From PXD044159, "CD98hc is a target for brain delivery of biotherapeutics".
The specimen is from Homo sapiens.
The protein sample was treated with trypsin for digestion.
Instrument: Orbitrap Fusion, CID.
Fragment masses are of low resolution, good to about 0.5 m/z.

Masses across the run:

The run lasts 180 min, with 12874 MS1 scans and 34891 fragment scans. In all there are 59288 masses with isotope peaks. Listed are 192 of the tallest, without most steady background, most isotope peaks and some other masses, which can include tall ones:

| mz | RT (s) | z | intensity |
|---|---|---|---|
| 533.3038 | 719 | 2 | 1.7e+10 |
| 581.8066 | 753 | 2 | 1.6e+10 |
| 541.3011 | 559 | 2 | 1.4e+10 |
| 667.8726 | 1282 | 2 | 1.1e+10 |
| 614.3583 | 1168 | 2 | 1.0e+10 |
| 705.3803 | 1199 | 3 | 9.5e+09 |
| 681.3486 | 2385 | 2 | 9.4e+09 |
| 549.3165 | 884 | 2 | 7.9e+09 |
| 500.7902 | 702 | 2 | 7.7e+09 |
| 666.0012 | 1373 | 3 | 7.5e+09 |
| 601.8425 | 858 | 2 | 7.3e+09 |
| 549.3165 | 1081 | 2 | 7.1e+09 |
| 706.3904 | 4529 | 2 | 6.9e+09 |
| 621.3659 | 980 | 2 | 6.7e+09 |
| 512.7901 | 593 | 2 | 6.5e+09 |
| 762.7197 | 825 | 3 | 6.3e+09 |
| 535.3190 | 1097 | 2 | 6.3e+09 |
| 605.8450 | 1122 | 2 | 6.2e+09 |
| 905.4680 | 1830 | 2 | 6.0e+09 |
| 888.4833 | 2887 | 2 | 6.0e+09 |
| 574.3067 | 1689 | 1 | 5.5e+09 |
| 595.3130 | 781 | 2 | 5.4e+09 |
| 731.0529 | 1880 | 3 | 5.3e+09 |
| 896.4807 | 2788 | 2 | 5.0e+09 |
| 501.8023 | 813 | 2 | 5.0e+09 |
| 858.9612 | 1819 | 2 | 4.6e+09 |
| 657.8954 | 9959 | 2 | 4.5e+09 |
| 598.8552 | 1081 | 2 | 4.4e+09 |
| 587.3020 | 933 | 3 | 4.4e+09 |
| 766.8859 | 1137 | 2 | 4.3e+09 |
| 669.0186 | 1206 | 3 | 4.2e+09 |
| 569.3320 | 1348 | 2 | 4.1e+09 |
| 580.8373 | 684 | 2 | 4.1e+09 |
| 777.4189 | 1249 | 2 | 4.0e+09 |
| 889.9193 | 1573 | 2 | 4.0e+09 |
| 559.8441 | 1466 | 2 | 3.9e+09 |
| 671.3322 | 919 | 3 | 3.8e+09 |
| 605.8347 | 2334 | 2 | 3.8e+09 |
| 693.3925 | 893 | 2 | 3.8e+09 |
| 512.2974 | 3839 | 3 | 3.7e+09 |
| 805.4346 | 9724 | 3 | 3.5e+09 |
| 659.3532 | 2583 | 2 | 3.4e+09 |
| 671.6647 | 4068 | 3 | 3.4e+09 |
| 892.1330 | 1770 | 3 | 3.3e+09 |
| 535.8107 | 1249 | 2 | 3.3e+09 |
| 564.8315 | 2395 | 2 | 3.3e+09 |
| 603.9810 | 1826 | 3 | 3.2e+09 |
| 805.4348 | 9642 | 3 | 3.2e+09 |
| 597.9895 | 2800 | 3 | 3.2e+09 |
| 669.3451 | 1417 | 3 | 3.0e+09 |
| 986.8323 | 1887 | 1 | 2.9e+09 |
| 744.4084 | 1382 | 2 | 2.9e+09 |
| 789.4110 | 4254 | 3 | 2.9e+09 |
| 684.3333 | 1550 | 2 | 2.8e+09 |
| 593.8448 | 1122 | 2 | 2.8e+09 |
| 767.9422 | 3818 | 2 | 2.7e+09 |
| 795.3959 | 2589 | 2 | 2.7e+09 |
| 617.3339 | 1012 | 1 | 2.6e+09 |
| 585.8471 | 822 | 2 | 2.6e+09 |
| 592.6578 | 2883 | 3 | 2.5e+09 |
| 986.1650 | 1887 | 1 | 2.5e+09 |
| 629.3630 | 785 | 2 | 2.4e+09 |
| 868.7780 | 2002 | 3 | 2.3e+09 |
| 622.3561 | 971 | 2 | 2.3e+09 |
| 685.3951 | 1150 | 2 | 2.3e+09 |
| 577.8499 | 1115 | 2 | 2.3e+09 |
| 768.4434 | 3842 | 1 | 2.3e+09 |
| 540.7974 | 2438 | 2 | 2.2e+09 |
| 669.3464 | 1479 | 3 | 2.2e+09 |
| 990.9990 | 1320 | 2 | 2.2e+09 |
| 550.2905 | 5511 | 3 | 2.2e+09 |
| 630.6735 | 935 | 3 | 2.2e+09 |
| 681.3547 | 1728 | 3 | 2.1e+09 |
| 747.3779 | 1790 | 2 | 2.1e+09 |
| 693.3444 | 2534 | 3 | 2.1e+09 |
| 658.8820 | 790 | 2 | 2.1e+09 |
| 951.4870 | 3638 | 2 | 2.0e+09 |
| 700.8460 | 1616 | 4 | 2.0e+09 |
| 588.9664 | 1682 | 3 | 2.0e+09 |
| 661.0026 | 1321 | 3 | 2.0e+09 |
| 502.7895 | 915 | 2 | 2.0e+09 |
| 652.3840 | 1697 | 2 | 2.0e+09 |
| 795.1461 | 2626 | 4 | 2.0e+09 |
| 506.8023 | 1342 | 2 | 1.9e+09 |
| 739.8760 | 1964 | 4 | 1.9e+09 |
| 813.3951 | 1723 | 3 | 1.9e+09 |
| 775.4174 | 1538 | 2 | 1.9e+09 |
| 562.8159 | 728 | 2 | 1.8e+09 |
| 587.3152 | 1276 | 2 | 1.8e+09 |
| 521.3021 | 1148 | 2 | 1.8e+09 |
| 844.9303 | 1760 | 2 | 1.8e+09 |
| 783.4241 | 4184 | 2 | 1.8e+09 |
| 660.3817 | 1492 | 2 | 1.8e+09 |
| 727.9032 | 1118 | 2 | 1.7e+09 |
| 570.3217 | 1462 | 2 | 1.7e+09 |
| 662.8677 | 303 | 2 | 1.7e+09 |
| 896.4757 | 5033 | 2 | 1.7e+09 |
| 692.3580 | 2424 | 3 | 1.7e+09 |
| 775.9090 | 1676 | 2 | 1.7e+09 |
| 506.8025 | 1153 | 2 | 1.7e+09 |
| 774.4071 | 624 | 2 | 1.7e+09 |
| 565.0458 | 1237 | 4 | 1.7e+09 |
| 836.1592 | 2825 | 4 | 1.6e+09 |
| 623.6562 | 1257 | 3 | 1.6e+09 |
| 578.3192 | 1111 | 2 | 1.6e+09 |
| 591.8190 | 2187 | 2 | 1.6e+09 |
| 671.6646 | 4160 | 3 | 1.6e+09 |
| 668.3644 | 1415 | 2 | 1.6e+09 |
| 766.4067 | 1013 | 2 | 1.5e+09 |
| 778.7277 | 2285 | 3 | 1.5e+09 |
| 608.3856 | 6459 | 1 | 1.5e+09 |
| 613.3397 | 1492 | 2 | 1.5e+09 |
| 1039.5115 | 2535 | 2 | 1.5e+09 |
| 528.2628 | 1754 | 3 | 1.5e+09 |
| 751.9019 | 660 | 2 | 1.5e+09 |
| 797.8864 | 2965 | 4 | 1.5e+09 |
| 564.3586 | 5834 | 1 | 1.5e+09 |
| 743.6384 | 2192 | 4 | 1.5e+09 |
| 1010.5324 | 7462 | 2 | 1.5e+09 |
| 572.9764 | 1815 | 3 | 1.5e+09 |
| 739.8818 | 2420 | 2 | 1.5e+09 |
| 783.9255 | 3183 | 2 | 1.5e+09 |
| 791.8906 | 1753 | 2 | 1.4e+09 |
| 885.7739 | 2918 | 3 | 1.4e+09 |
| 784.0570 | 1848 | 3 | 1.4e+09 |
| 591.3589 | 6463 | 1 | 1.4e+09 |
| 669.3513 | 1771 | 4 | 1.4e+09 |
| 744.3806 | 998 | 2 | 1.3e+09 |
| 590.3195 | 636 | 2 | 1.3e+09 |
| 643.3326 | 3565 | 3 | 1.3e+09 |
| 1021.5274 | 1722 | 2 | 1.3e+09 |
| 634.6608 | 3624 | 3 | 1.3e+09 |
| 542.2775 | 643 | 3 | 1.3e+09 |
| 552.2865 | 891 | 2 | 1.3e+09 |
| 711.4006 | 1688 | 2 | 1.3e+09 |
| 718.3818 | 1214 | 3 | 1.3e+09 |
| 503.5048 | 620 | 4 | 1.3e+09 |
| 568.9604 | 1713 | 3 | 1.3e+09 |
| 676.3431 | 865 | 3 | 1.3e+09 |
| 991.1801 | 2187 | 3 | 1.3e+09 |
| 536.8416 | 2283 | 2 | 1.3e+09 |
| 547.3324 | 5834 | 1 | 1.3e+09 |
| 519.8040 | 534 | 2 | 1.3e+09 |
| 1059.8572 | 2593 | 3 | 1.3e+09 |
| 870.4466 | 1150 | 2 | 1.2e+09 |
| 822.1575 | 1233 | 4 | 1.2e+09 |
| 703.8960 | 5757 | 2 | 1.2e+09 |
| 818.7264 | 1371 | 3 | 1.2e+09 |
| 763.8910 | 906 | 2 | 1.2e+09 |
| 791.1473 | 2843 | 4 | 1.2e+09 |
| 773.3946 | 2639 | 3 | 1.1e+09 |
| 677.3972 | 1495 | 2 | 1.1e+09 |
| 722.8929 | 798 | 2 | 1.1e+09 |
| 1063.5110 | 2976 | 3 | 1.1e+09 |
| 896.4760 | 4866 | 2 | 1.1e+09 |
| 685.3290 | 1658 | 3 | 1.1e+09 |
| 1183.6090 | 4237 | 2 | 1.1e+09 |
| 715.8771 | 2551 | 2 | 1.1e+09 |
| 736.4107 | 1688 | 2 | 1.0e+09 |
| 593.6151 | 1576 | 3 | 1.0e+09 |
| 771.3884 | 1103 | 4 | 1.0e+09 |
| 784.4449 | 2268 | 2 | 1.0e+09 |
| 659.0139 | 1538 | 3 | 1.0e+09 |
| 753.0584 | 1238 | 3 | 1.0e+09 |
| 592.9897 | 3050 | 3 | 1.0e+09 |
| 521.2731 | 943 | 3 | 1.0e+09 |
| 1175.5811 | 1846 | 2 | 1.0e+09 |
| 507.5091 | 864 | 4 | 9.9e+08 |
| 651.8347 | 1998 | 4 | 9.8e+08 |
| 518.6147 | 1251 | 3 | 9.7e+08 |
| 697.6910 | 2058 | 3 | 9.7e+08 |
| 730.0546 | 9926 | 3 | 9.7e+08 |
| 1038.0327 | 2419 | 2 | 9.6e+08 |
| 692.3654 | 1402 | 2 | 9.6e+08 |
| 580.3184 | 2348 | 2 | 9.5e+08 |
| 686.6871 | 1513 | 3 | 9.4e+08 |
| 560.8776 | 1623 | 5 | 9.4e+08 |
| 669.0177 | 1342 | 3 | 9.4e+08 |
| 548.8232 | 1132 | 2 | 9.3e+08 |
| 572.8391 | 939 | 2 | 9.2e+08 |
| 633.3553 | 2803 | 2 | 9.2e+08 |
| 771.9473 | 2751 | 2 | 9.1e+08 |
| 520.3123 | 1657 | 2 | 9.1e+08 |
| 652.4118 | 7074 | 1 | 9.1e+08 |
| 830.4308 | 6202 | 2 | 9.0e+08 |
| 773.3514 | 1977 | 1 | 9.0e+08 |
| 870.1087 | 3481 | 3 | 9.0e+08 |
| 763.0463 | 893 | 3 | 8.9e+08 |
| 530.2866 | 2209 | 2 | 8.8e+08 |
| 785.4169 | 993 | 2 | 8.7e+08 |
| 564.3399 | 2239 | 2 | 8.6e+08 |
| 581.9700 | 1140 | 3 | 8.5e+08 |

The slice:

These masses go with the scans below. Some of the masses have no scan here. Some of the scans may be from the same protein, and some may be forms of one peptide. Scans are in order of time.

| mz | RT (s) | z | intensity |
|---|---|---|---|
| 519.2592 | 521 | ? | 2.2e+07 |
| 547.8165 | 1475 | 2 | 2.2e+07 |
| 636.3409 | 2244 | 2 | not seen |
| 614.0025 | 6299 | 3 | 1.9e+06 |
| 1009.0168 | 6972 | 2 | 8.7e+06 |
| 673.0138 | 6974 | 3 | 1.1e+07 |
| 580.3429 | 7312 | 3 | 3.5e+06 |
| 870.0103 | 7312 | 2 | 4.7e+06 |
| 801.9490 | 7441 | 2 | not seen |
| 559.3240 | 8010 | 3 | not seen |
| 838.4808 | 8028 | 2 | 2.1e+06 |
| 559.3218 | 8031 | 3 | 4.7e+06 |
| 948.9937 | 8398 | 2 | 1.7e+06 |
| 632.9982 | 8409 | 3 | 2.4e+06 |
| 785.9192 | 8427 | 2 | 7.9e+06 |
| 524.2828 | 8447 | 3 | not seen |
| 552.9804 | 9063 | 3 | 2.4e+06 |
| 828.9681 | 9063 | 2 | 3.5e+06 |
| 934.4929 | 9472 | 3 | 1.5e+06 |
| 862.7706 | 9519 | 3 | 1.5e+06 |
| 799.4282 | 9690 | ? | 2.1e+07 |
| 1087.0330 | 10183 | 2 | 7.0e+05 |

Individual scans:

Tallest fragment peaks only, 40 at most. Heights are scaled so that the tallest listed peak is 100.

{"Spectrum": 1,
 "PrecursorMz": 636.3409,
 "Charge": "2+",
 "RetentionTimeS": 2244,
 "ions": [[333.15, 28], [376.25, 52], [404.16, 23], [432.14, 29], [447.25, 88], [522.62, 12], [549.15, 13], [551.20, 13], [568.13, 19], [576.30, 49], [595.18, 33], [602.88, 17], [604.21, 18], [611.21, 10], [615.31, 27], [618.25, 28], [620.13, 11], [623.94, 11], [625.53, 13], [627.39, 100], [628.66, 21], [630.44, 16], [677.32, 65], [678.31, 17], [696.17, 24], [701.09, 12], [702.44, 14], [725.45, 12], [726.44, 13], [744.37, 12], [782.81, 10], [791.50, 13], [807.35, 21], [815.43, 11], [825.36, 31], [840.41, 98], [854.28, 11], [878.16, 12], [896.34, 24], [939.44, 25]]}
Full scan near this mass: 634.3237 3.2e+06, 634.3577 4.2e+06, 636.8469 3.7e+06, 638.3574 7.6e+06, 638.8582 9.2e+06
Sequence: FGQVYTEAK[TMT6plex] (90%)
Source protein: Dolichyl-diphosphooligosaccharide--protein glycosyltransferase subunit STT3A (STT3A, P46977)
Interpreted peaks: 333.15 is b3; 376.25 is y1; 404.16 is a4; 432.14 is b4; 447.25 is y2; 576.30 is y3; 595.18 is b5; 627.39 is p-18^2; 677.32 is y4; 696.17 is b6; 807.35 is b7-18; 825.36 is b7; 840.41 is y5; 896.34 is b8; 939.44 is y6

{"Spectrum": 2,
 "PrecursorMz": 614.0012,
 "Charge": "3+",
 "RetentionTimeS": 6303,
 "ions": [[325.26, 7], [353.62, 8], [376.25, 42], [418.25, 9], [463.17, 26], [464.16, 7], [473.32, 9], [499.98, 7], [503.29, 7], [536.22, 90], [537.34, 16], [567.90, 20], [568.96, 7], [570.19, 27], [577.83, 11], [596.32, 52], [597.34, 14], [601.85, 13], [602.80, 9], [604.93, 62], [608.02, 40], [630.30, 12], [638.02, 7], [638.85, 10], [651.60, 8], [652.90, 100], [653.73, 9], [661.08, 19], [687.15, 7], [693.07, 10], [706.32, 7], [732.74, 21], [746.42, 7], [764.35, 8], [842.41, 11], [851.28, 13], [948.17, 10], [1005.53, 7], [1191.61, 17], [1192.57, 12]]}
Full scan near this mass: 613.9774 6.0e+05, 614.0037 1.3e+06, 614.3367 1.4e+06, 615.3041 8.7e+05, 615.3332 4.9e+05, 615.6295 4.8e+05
Sequence: [TMT6plex]-LIQEEYEGIC[Carbamidomethyl]K[TMT6plex] (99%)
Source protein: Phospholipid-transporting ATPase IH (ATP11A, P98196)
Interpreted peaks: 325.26 is y3^2; 353.62 is y4^2; 376.25 is y1; 418.25 is y5^2; 499.98 is y6^2; 503.29 is b6^2; 536.22 is y2; 537.34 is y2 isotope; 567.90 is b7^2; 596.32 is b8^2; 608.02 is p-18^3; 652.90 is b9^2; 693.07 is y9^2; 706.32 is y4; 732.74 is b10^2; 842.41 is b5; 1005.53 is b6; 1191.61 is b8; 1192.57 is b8 isotope

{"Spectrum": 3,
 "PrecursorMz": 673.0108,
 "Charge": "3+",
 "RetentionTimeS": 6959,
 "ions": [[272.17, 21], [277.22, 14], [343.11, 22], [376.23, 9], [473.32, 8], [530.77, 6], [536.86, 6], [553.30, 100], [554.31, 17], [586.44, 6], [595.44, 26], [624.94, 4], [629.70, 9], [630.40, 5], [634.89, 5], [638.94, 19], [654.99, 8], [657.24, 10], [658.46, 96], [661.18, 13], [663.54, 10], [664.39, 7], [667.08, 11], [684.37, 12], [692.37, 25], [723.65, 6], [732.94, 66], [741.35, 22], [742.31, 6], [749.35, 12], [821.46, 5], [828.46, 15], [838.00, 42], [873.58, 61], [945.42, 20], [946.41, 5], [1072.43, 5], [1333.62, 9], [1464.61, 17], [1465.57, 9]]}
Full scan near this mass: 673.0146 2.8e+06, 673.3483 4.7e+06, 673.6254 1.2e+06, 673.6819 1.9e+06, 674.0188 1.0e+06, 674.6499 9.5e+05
Sequence: [TMT6plex]-YEGIGPVDESGMPIAPR (99%)
Source protein: Vinexin (SORBS3, O60504)
Interpreted peaks: 272.17 is y2; 277.22 is y5^2; 343.11 is y3; 473.32 is b7^2; 530.77 is b8^2; 536.86 is y10^2; 553.30 is y5; 554.31 is y5 isotope; 595.44 is b9^2; 629.70 is b10-18^2; 634.89 is y12^2; 638.94 is b10^2; 658.46 is b11-18^2; 663.54 is y13^2; 684.37 is y6; 692.37 is b4; 723.65 is b12-18^2; 732.94 is b12^2; 741.35 is y7; 742.31 is y7 isotope; 749.35 is b5; 828.46 is y8 or b6-18; 838.00 is b14^2; 873.58 is b15^2; 945.42 is b7; 946.41 is b7 isotope; 1072.43 is y10; 1333.62 is b11; 1464.61 is b12; 1465.57 is b12 isotope

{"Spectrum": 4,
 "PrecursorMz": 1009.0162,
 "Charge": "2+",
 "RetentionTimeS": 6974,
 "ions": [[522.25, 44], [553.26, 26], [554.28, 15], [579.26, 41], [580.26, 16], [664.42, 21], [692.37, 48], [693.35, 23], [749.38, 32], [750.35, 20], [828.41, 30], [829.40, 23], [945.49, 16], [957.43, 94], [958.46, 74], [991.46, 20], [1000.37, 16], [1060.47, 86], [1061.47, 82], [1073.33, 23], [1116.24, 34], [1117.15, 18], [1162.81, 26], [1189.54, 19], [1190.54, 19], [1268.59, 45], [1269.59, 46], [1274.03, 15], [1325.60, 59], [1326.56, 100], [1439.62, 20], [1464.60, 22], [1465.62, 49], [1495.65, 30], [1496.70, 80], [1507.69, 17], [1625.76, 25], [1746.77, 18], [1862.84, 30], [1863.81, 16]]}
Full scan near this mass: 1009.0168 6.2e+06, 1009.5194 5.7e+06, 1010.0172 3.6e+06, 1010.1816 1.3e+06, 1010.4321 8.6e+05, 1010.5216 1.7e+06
Same neutral mass as scan 3, at another charge and at about the same time. The peaks in common include that scan's b4, b5, b7, b12 and y5.
Sequence: [TMT6plex]-YEGIGPVDESGMPIAPR (99%)
Source protein: Vinexin (SORBS3, O60504)
Interpreted peaks: 522.25 is b2; 553.26 is y5; 579.26 is b3; 580.26 is b3 isotope; 664.42 is a4; 692.37 is b4; 693.35 is b4 isotope; 749.38 is b5; 750.35 is b5 isotope; 828.41 is y8; 945.49 is b7; 957.43 is y9; 1060.47 is b8; 1189.54 is b9; 1268.59 is y12; 1325.60 is y13; 1464.60 is b12; 1495.65 is y15

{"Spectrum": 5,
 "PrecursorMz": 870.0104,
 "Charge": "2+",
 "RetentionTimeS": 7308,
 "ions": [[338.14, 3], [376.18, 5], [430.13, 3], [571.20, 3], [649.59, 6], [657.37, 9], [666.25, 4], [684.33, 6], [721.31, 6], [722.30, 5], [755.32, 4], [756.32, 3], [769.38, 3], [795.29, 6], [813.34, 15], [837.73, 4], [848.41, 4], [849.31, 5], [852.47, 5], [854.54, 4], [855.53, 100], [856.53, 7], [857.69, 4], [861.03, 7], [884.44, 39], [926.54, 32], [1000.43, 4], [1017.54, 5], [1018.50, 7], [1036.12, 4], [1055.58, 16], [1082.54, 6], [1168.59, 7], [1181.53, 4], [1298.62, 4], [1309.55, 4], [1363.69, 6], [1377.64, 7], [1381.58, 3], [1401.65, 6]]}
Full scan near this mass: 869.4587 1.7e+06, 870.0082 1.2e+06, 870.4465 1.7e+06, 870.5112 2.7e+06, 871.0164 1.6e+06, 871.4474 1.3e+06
Sequence: TQVELLEAPTPALK[TMT6plex] (99%)
Source protein: Glycogen [starch] synthase, muscle (GYS1, P13807)
Interpreted peaks: 376.18 is y1; 430.13 is a4; 571.20 is b5; 657.37 is y4; 666.25 is b6-18; 684.33 is b6; 755.32 is y12^2; 795.29 is b7-18; 813.34 is b7; 855.53 is y6; 856.53 is y6 isotope; 861.03 is p-18^2; 884.44 is b8; 926.54 is y7; 1055.58 is y8; 1082.54 is b10; 1168.59 is y9; 1363.69 is b13

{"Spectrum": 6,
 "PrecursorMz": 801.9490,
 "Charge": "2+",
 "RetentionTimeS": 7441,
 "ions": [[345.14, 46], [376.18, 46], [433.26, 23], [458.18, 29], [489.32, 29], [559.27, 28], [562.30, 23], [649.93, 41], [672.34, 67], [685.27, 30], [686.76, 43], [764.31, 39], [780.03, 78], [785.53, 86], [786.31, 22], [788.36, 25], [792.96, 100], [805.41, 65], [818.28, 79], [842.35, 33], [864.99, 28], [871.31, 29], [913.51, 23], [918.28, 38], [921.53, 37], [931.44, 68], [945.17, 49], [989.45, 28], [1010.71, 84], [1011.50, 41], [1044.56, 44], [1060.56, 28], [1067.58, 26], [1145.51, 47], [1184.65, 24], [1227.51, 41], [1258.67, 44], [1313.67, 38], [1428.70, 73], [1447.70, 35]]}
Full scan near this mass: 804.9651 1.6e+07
Sequence: [TMT6plex]-DLTLLGATAVEDR (99%)
Source protein: Phospholipid-transporting ATPase IH (ATP11A, P98196)
Interpreted peaks: 345.14 is b1; 458.18 is b2; 559.27 is b3; 672.34 is b4; 785.53 is b5; 792.96 is p-18^2; 818.28 is y8; 842.35 is b6; 913.51 is b7; 931.44 is y9; 1044.56 is y10; 1067.58 is b9-18; 1145.51 is y11; 1184.65 is b10; 1258.67 is y12; 1313.67 is b11; 1428.70 is b12

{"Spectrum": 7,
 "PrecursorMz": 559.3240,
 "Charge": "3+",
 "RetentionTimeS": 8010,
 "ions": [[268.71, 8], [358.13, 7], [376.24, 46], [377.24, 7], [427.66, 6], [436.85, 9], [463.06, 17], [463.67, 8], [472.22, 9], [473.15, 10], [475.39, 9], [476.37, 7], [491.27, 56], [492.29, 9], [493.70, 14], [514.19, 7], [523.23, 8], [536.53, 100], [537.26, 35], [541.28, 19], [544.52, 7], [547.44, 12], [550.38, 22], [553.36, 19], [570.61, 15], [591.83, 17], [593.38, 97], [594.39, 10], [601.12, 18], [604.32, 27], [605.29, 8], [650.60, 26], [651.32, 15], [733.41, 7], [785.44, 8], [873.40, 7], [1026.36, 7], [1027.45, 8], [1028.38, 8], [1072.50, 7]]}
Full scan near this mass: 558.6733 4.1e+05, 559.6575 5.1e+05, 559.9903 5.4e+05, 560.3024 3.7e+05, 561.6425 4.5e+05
Sequence: [TMT6plex]-ELAELSAELDK[TMT6plex] (99%)
Source protein: Vinexin (SORBS3, O60504)
Interpreted peaks: 376.24 is y1; 377.24 is y1 isotope; 427.66 is b6-18^2; 436.85 is b6^2; 472.22 is b2 or b7^2; 473.15 is y2-18; 491.27 is y2; 492.29 is y2 isotope; 493.70 is y7-18^2; 536.53 is b8^2; 553.36 is p-18^3; 593.38 is b9^2; 604.32 is y3; 605.29 is y3 isotope; 650.60 is y10-18^2 or b10^2; 733.41 is y4; 785.44 is b5; 873.40 is y6-18; 1072.50 is b8

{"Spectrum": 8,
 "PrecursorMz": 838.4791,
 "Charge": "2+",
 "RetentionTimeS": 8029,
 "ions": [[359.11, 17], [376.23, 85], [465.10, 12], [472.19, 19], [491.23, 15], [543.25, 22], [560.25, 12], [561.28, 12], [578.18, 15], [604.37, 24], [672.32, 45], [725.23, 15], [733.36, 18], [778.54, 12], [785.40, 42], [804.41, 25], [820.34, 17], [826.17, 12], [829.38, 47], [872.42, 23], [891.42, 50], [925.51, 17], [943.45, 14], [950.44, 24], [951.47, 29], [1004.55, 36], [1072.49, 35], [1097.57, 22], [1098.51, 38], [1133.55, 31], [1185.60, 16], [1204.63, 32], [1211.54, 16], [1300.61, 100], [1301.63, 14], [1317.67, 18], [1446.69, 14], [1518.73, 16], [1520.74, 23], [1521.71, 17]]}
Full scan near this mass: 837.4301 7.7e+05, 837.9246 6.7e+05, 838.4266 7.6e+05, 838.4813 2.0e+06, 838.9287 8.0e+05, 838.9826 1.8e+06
Same neutral mass as scan 7, in a different charge state and at about the same time. The peaks in common include scan 7's b5, b8, y1, y2, y3 and y4.
Sequence: [TMT6plex]-ELAELSAELDK[TMT6plex] (99%)
Source protein: Vinexin (SORBS3, O60504)
Interpreted peaks: 359.11 is b1; 376.23 is y1; 472.19 is b2; 491.23 is y2; 543.25 is b3; 604.37 is y3; 672.32 is b4; 733.36 is y4; 785.40 is b5; 804.41 is y5; 829.38 is p-18^2; 872.42 is b6; 891.42 is y6; 925.51 is b7-18; 943.45 is b7; 1004.55 is y7; 1072.49 is b8; 1133.55 is y8; 1185.60 is b9; 1204.63 is y9; 1300.61 is b10; 1301.63 is b10 isotope; 1317.67 is y10

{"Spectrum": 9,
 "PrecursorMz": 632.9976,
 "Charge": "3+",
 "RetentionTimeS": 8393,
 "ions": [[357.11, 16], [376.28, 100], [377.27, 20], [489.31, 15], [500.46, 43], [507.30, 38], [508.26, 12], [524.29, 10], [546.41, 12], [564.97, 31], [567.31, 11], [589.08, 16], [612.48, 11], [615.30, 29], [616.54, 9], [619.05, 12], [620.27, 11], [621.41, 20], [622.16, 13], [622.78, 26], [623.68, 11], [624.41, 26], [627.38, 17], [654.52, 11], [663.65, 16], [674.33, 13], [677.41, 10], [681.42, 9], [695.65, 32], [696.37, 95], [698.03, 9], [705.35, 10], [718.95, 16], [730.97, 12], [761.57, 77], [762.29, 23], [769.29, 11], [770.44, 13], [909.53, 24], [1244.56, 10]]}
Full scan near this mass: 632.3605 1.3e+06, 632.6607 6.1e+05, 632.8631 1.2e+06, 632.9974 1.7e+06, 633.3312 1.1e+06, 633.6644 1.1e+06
Sequence: [TMT6plex]-EDLGAGNLEDFMK[TMT6plex] (90%)
Source protein: GTPase IMAP family member 8 (GIMAP8, Q8ND71)
Interpreted peaks: 376.28 is y1; 377.27 is y1 isotope; 489.31 is y2-18; 500.46 is b8^2; 507.30 is y2; 508.26 is y2 isotope; 564.97 is b9^2; 622.78 is b10^2; 654.52 is y3; 695.65 is b11^2; 761.57 is b12^2; 769.29 is y4

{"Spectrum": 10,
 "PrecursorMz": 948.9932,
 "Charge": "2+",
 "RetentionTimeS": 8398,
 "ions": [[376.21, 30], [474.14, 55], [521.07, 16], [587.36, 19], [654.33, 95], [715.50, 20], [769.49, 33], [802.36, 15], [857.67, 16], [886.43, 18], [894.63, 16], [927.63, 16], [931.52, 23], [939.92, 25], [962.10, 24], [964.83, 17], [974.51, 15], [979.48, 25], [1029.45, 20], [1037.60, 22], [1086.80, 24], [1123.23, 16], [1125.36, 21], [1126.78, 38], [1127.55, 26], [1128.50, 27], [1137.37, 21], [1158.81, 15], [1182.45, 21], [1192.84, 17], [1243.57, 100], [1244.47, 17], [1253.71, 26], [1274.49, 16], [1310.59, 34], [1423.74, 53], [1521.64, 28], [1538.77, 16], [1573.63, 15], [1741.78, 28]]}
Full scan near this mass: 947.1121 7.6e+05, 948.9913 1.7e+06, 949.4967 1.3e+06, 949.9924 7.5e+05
Same neutral mass as scan 9, in a different charge state and at about the same time. Shared peaks include scan 9's y1, y3 and y4.
Sequence: [TMT6plex]-EDLGAGNLEDFMK[TMT6plex] (99%)
Source protein: GTPase IMAP family member 8 (GIMAP8, Q8ND71)
Interpreted peaks: 376.21 is y1; 474.14 is b2; 587.36 is b3; 654.33 is y3; 715.50 is b5; 769.49 is y4; 886.43 is b7; 939.92 is p-18^2; 1128.50 is b9; 1182.45 is y8; 1243.57 is b10; 1244.47 is b10 isotope; 1253.71 is y9; 1310.59 is y10; 1423.74 is y11; 1521.64 is b12; 1538.77 is y12

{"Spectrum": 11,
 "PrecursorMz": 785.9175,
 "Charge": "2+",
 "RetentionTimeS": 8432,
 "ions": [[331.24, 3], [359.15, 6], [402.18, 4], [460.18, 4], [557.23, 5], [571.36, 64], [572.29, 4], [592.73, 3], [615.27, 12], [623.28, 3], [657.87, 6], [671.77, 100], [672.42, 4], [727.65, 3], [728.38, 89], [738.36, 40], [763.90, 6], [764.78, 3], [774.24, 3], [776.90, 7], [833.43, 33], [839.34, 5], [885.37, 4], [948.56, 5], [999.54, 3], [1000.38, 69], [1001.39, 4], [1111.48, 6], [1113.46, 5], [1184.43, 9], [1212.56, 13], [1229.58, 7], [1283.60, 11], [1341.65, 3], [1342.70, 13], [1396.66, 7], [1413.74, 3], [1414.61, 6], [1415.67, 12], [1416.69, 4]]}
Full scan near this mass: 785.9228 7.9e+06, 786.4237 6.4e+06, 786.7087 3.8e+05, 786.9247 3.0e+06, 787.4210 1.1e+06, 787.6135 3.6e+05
Sequence: [TMT6plex]-ETYDFDIAVLR (99%)
Source protein: Coagulation factor X (F10, P00742)
Interpreted peaks: 331.24 is a1; 359.15 is b1; 460.18 is b2; 571.36 is y5; 572.29 is y5 isotope; 623.28 is b3; 738.36 is b4; 776.90 is p-18^2; 833.43 is y7; 885.37 is b5; 948.56 is y8; 1000.38 is b6; 1001.39 is b6 isotope; 1111.48 is y9; 1113.46 is b7; 1184.43 is b8; 1212.56 is y10; 1283.60 is b9; 1396.66 is b10

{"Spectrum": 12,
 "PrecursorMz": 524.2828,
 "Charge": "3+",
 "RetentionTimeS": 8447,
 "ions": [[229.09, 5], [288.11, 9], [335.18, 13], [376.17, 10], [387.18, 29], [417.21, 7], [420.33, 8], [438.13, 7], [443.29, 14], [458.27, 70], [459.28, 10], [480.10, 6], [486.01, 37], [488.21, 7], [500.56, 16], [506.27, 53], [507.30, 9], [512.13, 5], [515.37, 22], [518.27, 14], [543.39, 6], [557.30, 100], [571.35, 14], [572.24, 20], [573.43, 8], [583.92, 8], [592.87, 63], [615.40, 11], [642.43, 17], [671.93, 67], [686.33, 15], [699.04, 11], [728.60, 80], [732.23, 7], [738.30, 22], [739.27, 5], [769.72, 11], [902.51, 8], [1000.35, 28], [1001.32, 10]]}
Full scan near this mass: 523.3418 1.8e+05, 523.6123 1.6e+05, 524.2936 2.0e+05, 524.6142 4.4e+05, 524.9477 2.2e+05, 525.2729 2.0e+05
The same neutral mass as scan 11, in a different charge state and at about the same time. The peaks in common include scan 11's b4, b6 and y5.
Sequence: [TMT6plex]-ETYDFDIAVLR (99%)
Source protein: Coagulation factor X (F10, P00742)
Interpreted peaks: 288.11 is y2; 335.18 is y6-17^2 or y6-18^2; 387.18 is y3; 417.21 is y7^2; 443.29 is b5^2; 458.27 is y4; 459.28 is y4 isotope; 500.56 is b6^2; 518.27 is p-18^3; 557.30 is b7^2; 571.35 is y5; 583.92 is b8-18^2; 592.87 is b8^2; 642.43 is b9^2; 686.33 is y6; 699.04 is b10^2; 738.30 is b4; 739.27 is b4 isotope; 1000.35 is b6; 1001.32 is b6 isotope

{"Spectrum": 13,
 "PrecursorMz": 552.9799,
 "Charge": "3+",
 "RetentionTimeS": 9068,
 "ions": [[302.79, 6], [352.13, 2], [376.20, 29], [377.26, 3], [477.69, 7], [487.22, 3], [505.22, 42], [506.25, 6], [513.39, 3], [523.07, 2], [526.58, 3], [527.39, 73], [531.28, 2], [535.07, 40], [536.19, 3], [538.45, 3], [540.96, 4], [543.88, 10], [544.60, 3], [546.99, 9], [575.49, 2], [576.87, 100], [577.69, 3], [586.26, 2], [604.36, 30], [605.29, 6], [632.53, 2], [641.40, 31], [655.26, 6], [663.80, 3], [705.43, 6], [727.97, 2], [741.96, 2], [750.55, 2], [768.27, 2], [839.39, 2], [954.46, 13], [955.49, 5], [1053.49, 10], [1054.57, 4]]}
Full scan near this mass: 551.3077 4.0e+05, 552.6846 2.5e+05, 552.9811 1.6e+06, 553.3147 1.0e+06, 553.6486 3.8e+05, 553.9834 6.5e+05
Sequence: [TMT6plex]-YN[Deamidated]FIADVVEK[TMT6plex] (95%)
Source protein: Serine protease HTRA1 (HTRA1, Q92743) (or a close relative)
Interpreted peaks: 302.79 is y3^2; 376.20 is y1; 377.26 is y1 isotope; 477.69 is b6^2; 487.22 is y2-18; 505.22 is y2; 506.25 is y2 isotope; 527.39 is b7^2; 546.99 is p-18^3; 575.49 is y8^2; 576.87 is b8^2; 604.36 is y3; 605.29 is y3 isotope; 641.40 is b9^2; 655.26 is b3; 768.27 is b4; 839.39 is b5; 954.46 is b6; 955.49 is b6 isotope; 1053.49 is b7; 1054.57 is b7 isotope

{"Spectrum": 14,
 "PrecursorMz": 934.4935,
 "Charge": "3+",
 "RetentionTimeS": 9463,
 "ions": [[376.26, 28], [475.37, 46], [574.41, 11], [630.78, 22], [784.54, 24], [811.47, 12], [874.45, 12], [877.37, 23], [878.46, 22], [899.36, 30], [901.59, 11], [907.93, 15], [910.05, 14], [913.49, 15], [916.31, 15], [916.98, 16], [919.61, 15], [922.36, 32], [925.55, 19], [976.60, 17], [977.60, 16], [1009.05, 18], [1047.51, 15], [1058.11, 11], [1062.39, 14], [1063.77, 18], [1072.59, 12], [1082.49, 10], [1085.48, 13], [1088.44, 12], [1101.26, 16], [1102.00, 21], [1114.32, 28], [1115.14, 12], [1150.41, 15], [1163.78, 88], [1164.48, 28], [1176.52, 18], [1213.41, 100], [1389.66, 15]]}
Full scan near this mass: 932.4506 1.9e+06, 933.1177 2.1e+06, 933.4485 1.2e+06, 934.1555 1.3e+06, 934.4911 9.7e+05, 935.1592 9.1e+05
Sequence: [TMT6plex]-EGNYAIVANVESM[Oxidation]DYDPLVVK[TMT6plex] with an M+1 precursor (98%)
Source protein: Exocyst complex component 4 (EXOC4, Q96A65)
Interpreted peaks: 376.26 is y1; 475.37 is y2; 574.41 is y3; 630.78 is b10^2; 784.54 is y5; 811.47 is y12-18^2; 877.37 is b6 or y13^2; 899.36 is y6; 976.60 is b7; 1009.05 is b16^2; 1047.51 is b8; 1114.32 is b18^2; 1163.78 is b19^2; 1213.41 is b20^2; 1389.66 is b11

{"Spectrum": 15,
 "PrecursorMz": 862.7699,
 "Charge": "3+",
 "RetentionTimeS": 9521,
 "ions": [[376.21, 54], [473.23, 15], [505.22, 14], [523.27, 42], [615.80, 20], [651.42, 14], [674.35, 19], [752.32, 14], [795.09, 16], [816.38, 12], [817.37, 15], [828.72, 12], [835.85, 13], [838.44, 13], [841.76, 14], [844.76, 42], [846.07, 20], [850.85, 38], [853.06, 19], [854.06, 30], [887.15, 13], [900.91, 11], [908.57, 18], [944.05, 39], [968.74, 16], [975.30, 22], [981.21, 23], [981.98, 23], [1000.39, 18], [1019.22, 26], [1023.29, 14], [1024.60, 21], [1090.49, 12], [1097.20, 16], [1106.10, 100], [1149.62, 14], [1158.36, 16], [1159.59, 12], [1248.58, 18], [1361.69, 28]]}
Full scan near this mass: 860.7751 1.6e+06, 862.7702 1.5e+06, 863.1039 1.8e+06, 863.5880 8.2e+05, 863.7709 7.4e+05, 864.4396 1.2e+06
Sequence: [TMT6plex]-IAFLGDDESALDNDETQFK[TMT6plex] (99%)
Source protein: Myotubularin-related protein 12 (MTMR12, Q9C0I1)
Interpreted peaks: 376.21 is y1; 505.22 is y2-18; 523.27 is y2; 615.80 is b10-18^2; 651.42 is y3; 674.35 is b4; 752.32 is y4; 968.74 is b16^2; 1090.49 is b8; 1097.20 is b18-18^2; 1106.10 is b18^2; 1248.58 is b10; 1361.69 is b11

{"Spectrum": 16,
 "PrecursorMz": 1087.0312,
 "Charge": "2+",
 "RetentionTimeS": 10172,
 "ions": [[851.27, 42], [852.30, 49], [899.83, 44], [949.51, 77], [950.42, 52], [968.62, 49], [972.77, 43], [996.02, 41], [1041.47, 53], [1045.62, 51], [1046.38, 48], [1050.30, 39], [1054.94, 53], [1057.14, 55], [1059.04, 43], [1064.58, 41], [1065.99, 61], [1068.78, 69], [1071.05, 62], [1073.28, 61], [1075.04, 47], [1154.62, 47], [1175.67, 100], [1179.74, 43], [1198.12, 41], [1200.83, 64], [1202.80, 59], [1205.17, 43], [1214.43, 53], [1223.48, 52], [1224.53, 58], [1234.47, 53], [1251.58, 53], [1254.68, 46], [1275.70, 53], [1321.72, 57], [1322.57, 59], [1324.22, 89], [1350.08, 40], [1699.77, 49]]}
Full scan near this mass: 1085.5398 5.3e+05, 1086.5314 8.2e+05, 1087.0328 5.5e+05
Sequence: [TMT6plex]-EDETFPC[Carbamidomethyl]DLIFLSSNR with an M+1 precursor (45%)
Source protein: Phospholipid-transporting ATPase IH (ATP11A, P98196), if the peptide is right
Interpreted peaks: 851.27 is b5; 949.51 is y8; 950.42 is y8 isotope; 1064.58 is y9; 1223.48 is b8; 1224.53 is y10; 1321.72 is y11

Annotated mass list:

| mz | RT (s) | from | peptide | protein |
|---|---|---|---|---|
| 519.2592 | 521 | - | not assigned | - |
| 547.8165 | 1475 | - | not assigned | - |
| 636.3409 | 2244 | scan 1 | FGQVYTEAK[TMT6plex] | STT3A |
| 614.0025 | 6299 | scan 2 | [TMT6plex]-LIQEEYEGIC[Carbamidomethyl]K[TMT6plex] | ATP11A |
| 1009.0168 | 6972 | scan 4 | [TMT6plex]-YEGIGPVDESGMPIAPR | SORBS3 |
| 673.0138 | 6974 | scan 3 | [TMT6plex]-YEGIGPVDESGMPIAPR | SORBS3 |
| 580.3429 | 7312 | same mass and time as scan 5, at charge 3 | TQVELLEAPTPALK[TMT6plex] | GYS1 |
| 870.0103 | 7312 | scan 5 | TQVELLEAPTPALK[TMT6plex] | GYS1 |
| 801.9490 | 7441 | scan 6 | [TMT6plex]-DLTLLGATAVEDR | ATP11A |
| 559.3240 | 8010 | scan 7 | [TMT6plex]-ELAELSAELDK[TMT6plex] | SORBS3 |
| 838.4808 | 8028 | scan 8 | [TMT6plex]-ELAELSAELDK[TMT6plex] | SORBS3 |
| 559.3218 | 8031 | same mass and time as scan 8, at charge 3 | [TMT6plex]-ELAELSAELDK[TMT6plex] | SORBS3 |
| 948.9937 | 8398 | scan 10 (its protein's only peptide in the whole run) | [TMT6plex]-EDLGAGNLEDFMK[TMT6plex] | GIMAP8 (rests on one peptide) |
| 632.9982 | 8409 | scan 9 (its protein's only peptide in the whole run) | [TMT6plex]-EDLGAGNLEDFMK[TMT6plex] | GIMAP8 (rests on one peptide) |
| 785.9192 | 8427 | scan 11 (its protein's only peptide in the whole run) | [TMT6plex]-ETYDFDIAVLR | F10 (rests on one peptide) |
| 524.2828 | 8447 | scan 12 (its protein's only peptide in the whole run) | [TMT6plex]-ETYDFDIAVLR | F10 (rests on one peptide) |
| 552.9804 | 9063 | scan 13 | [TMT6plex]-YN[Deamidated]FIADVVEK[TMT6plex] | HTRA1 (or a close relative) |
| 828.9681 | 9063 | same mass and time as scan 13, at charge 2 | [TMT6plex]-YN[Deamidated]FIADVVEK[TMT6plex] | HTRA1 (or a close relative) |
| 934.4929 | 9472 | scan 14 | [TMT6plex]-EGNYAIVANVESM[Oxidation]DYDPLVVK[TMT6plex] with an M+1 precursor | EXOC4 |
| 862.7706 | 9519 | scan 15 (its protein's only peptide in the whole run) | [TMT6plex]-IAFLGDDESALDNDETQFK[TMT6plex] | MTMR12 (rests on one peptide) |
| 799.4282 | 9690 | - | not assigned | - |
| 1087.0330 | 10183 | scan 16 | [TMT6plex]-EDETFPC[Carbamidomethyl]DLIFLSSNR with an M+1 precursor (only a guess) | ATP11A, if the peptide is right |

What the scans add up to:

- Scans 2 and 6: 2 peptides of Phospholipid-transporting ATPase IH (ATP11A, P98196). These scans cover residues 616-626 and 652-664 of its 1134 residues. Scan 16 may belong here too.
- Scans 3, 4, 7 and 8: 2 peptides of Vinexin (SORBS3, O60504). These scans cover residues 121-137 and 278-288 of its 671 residues.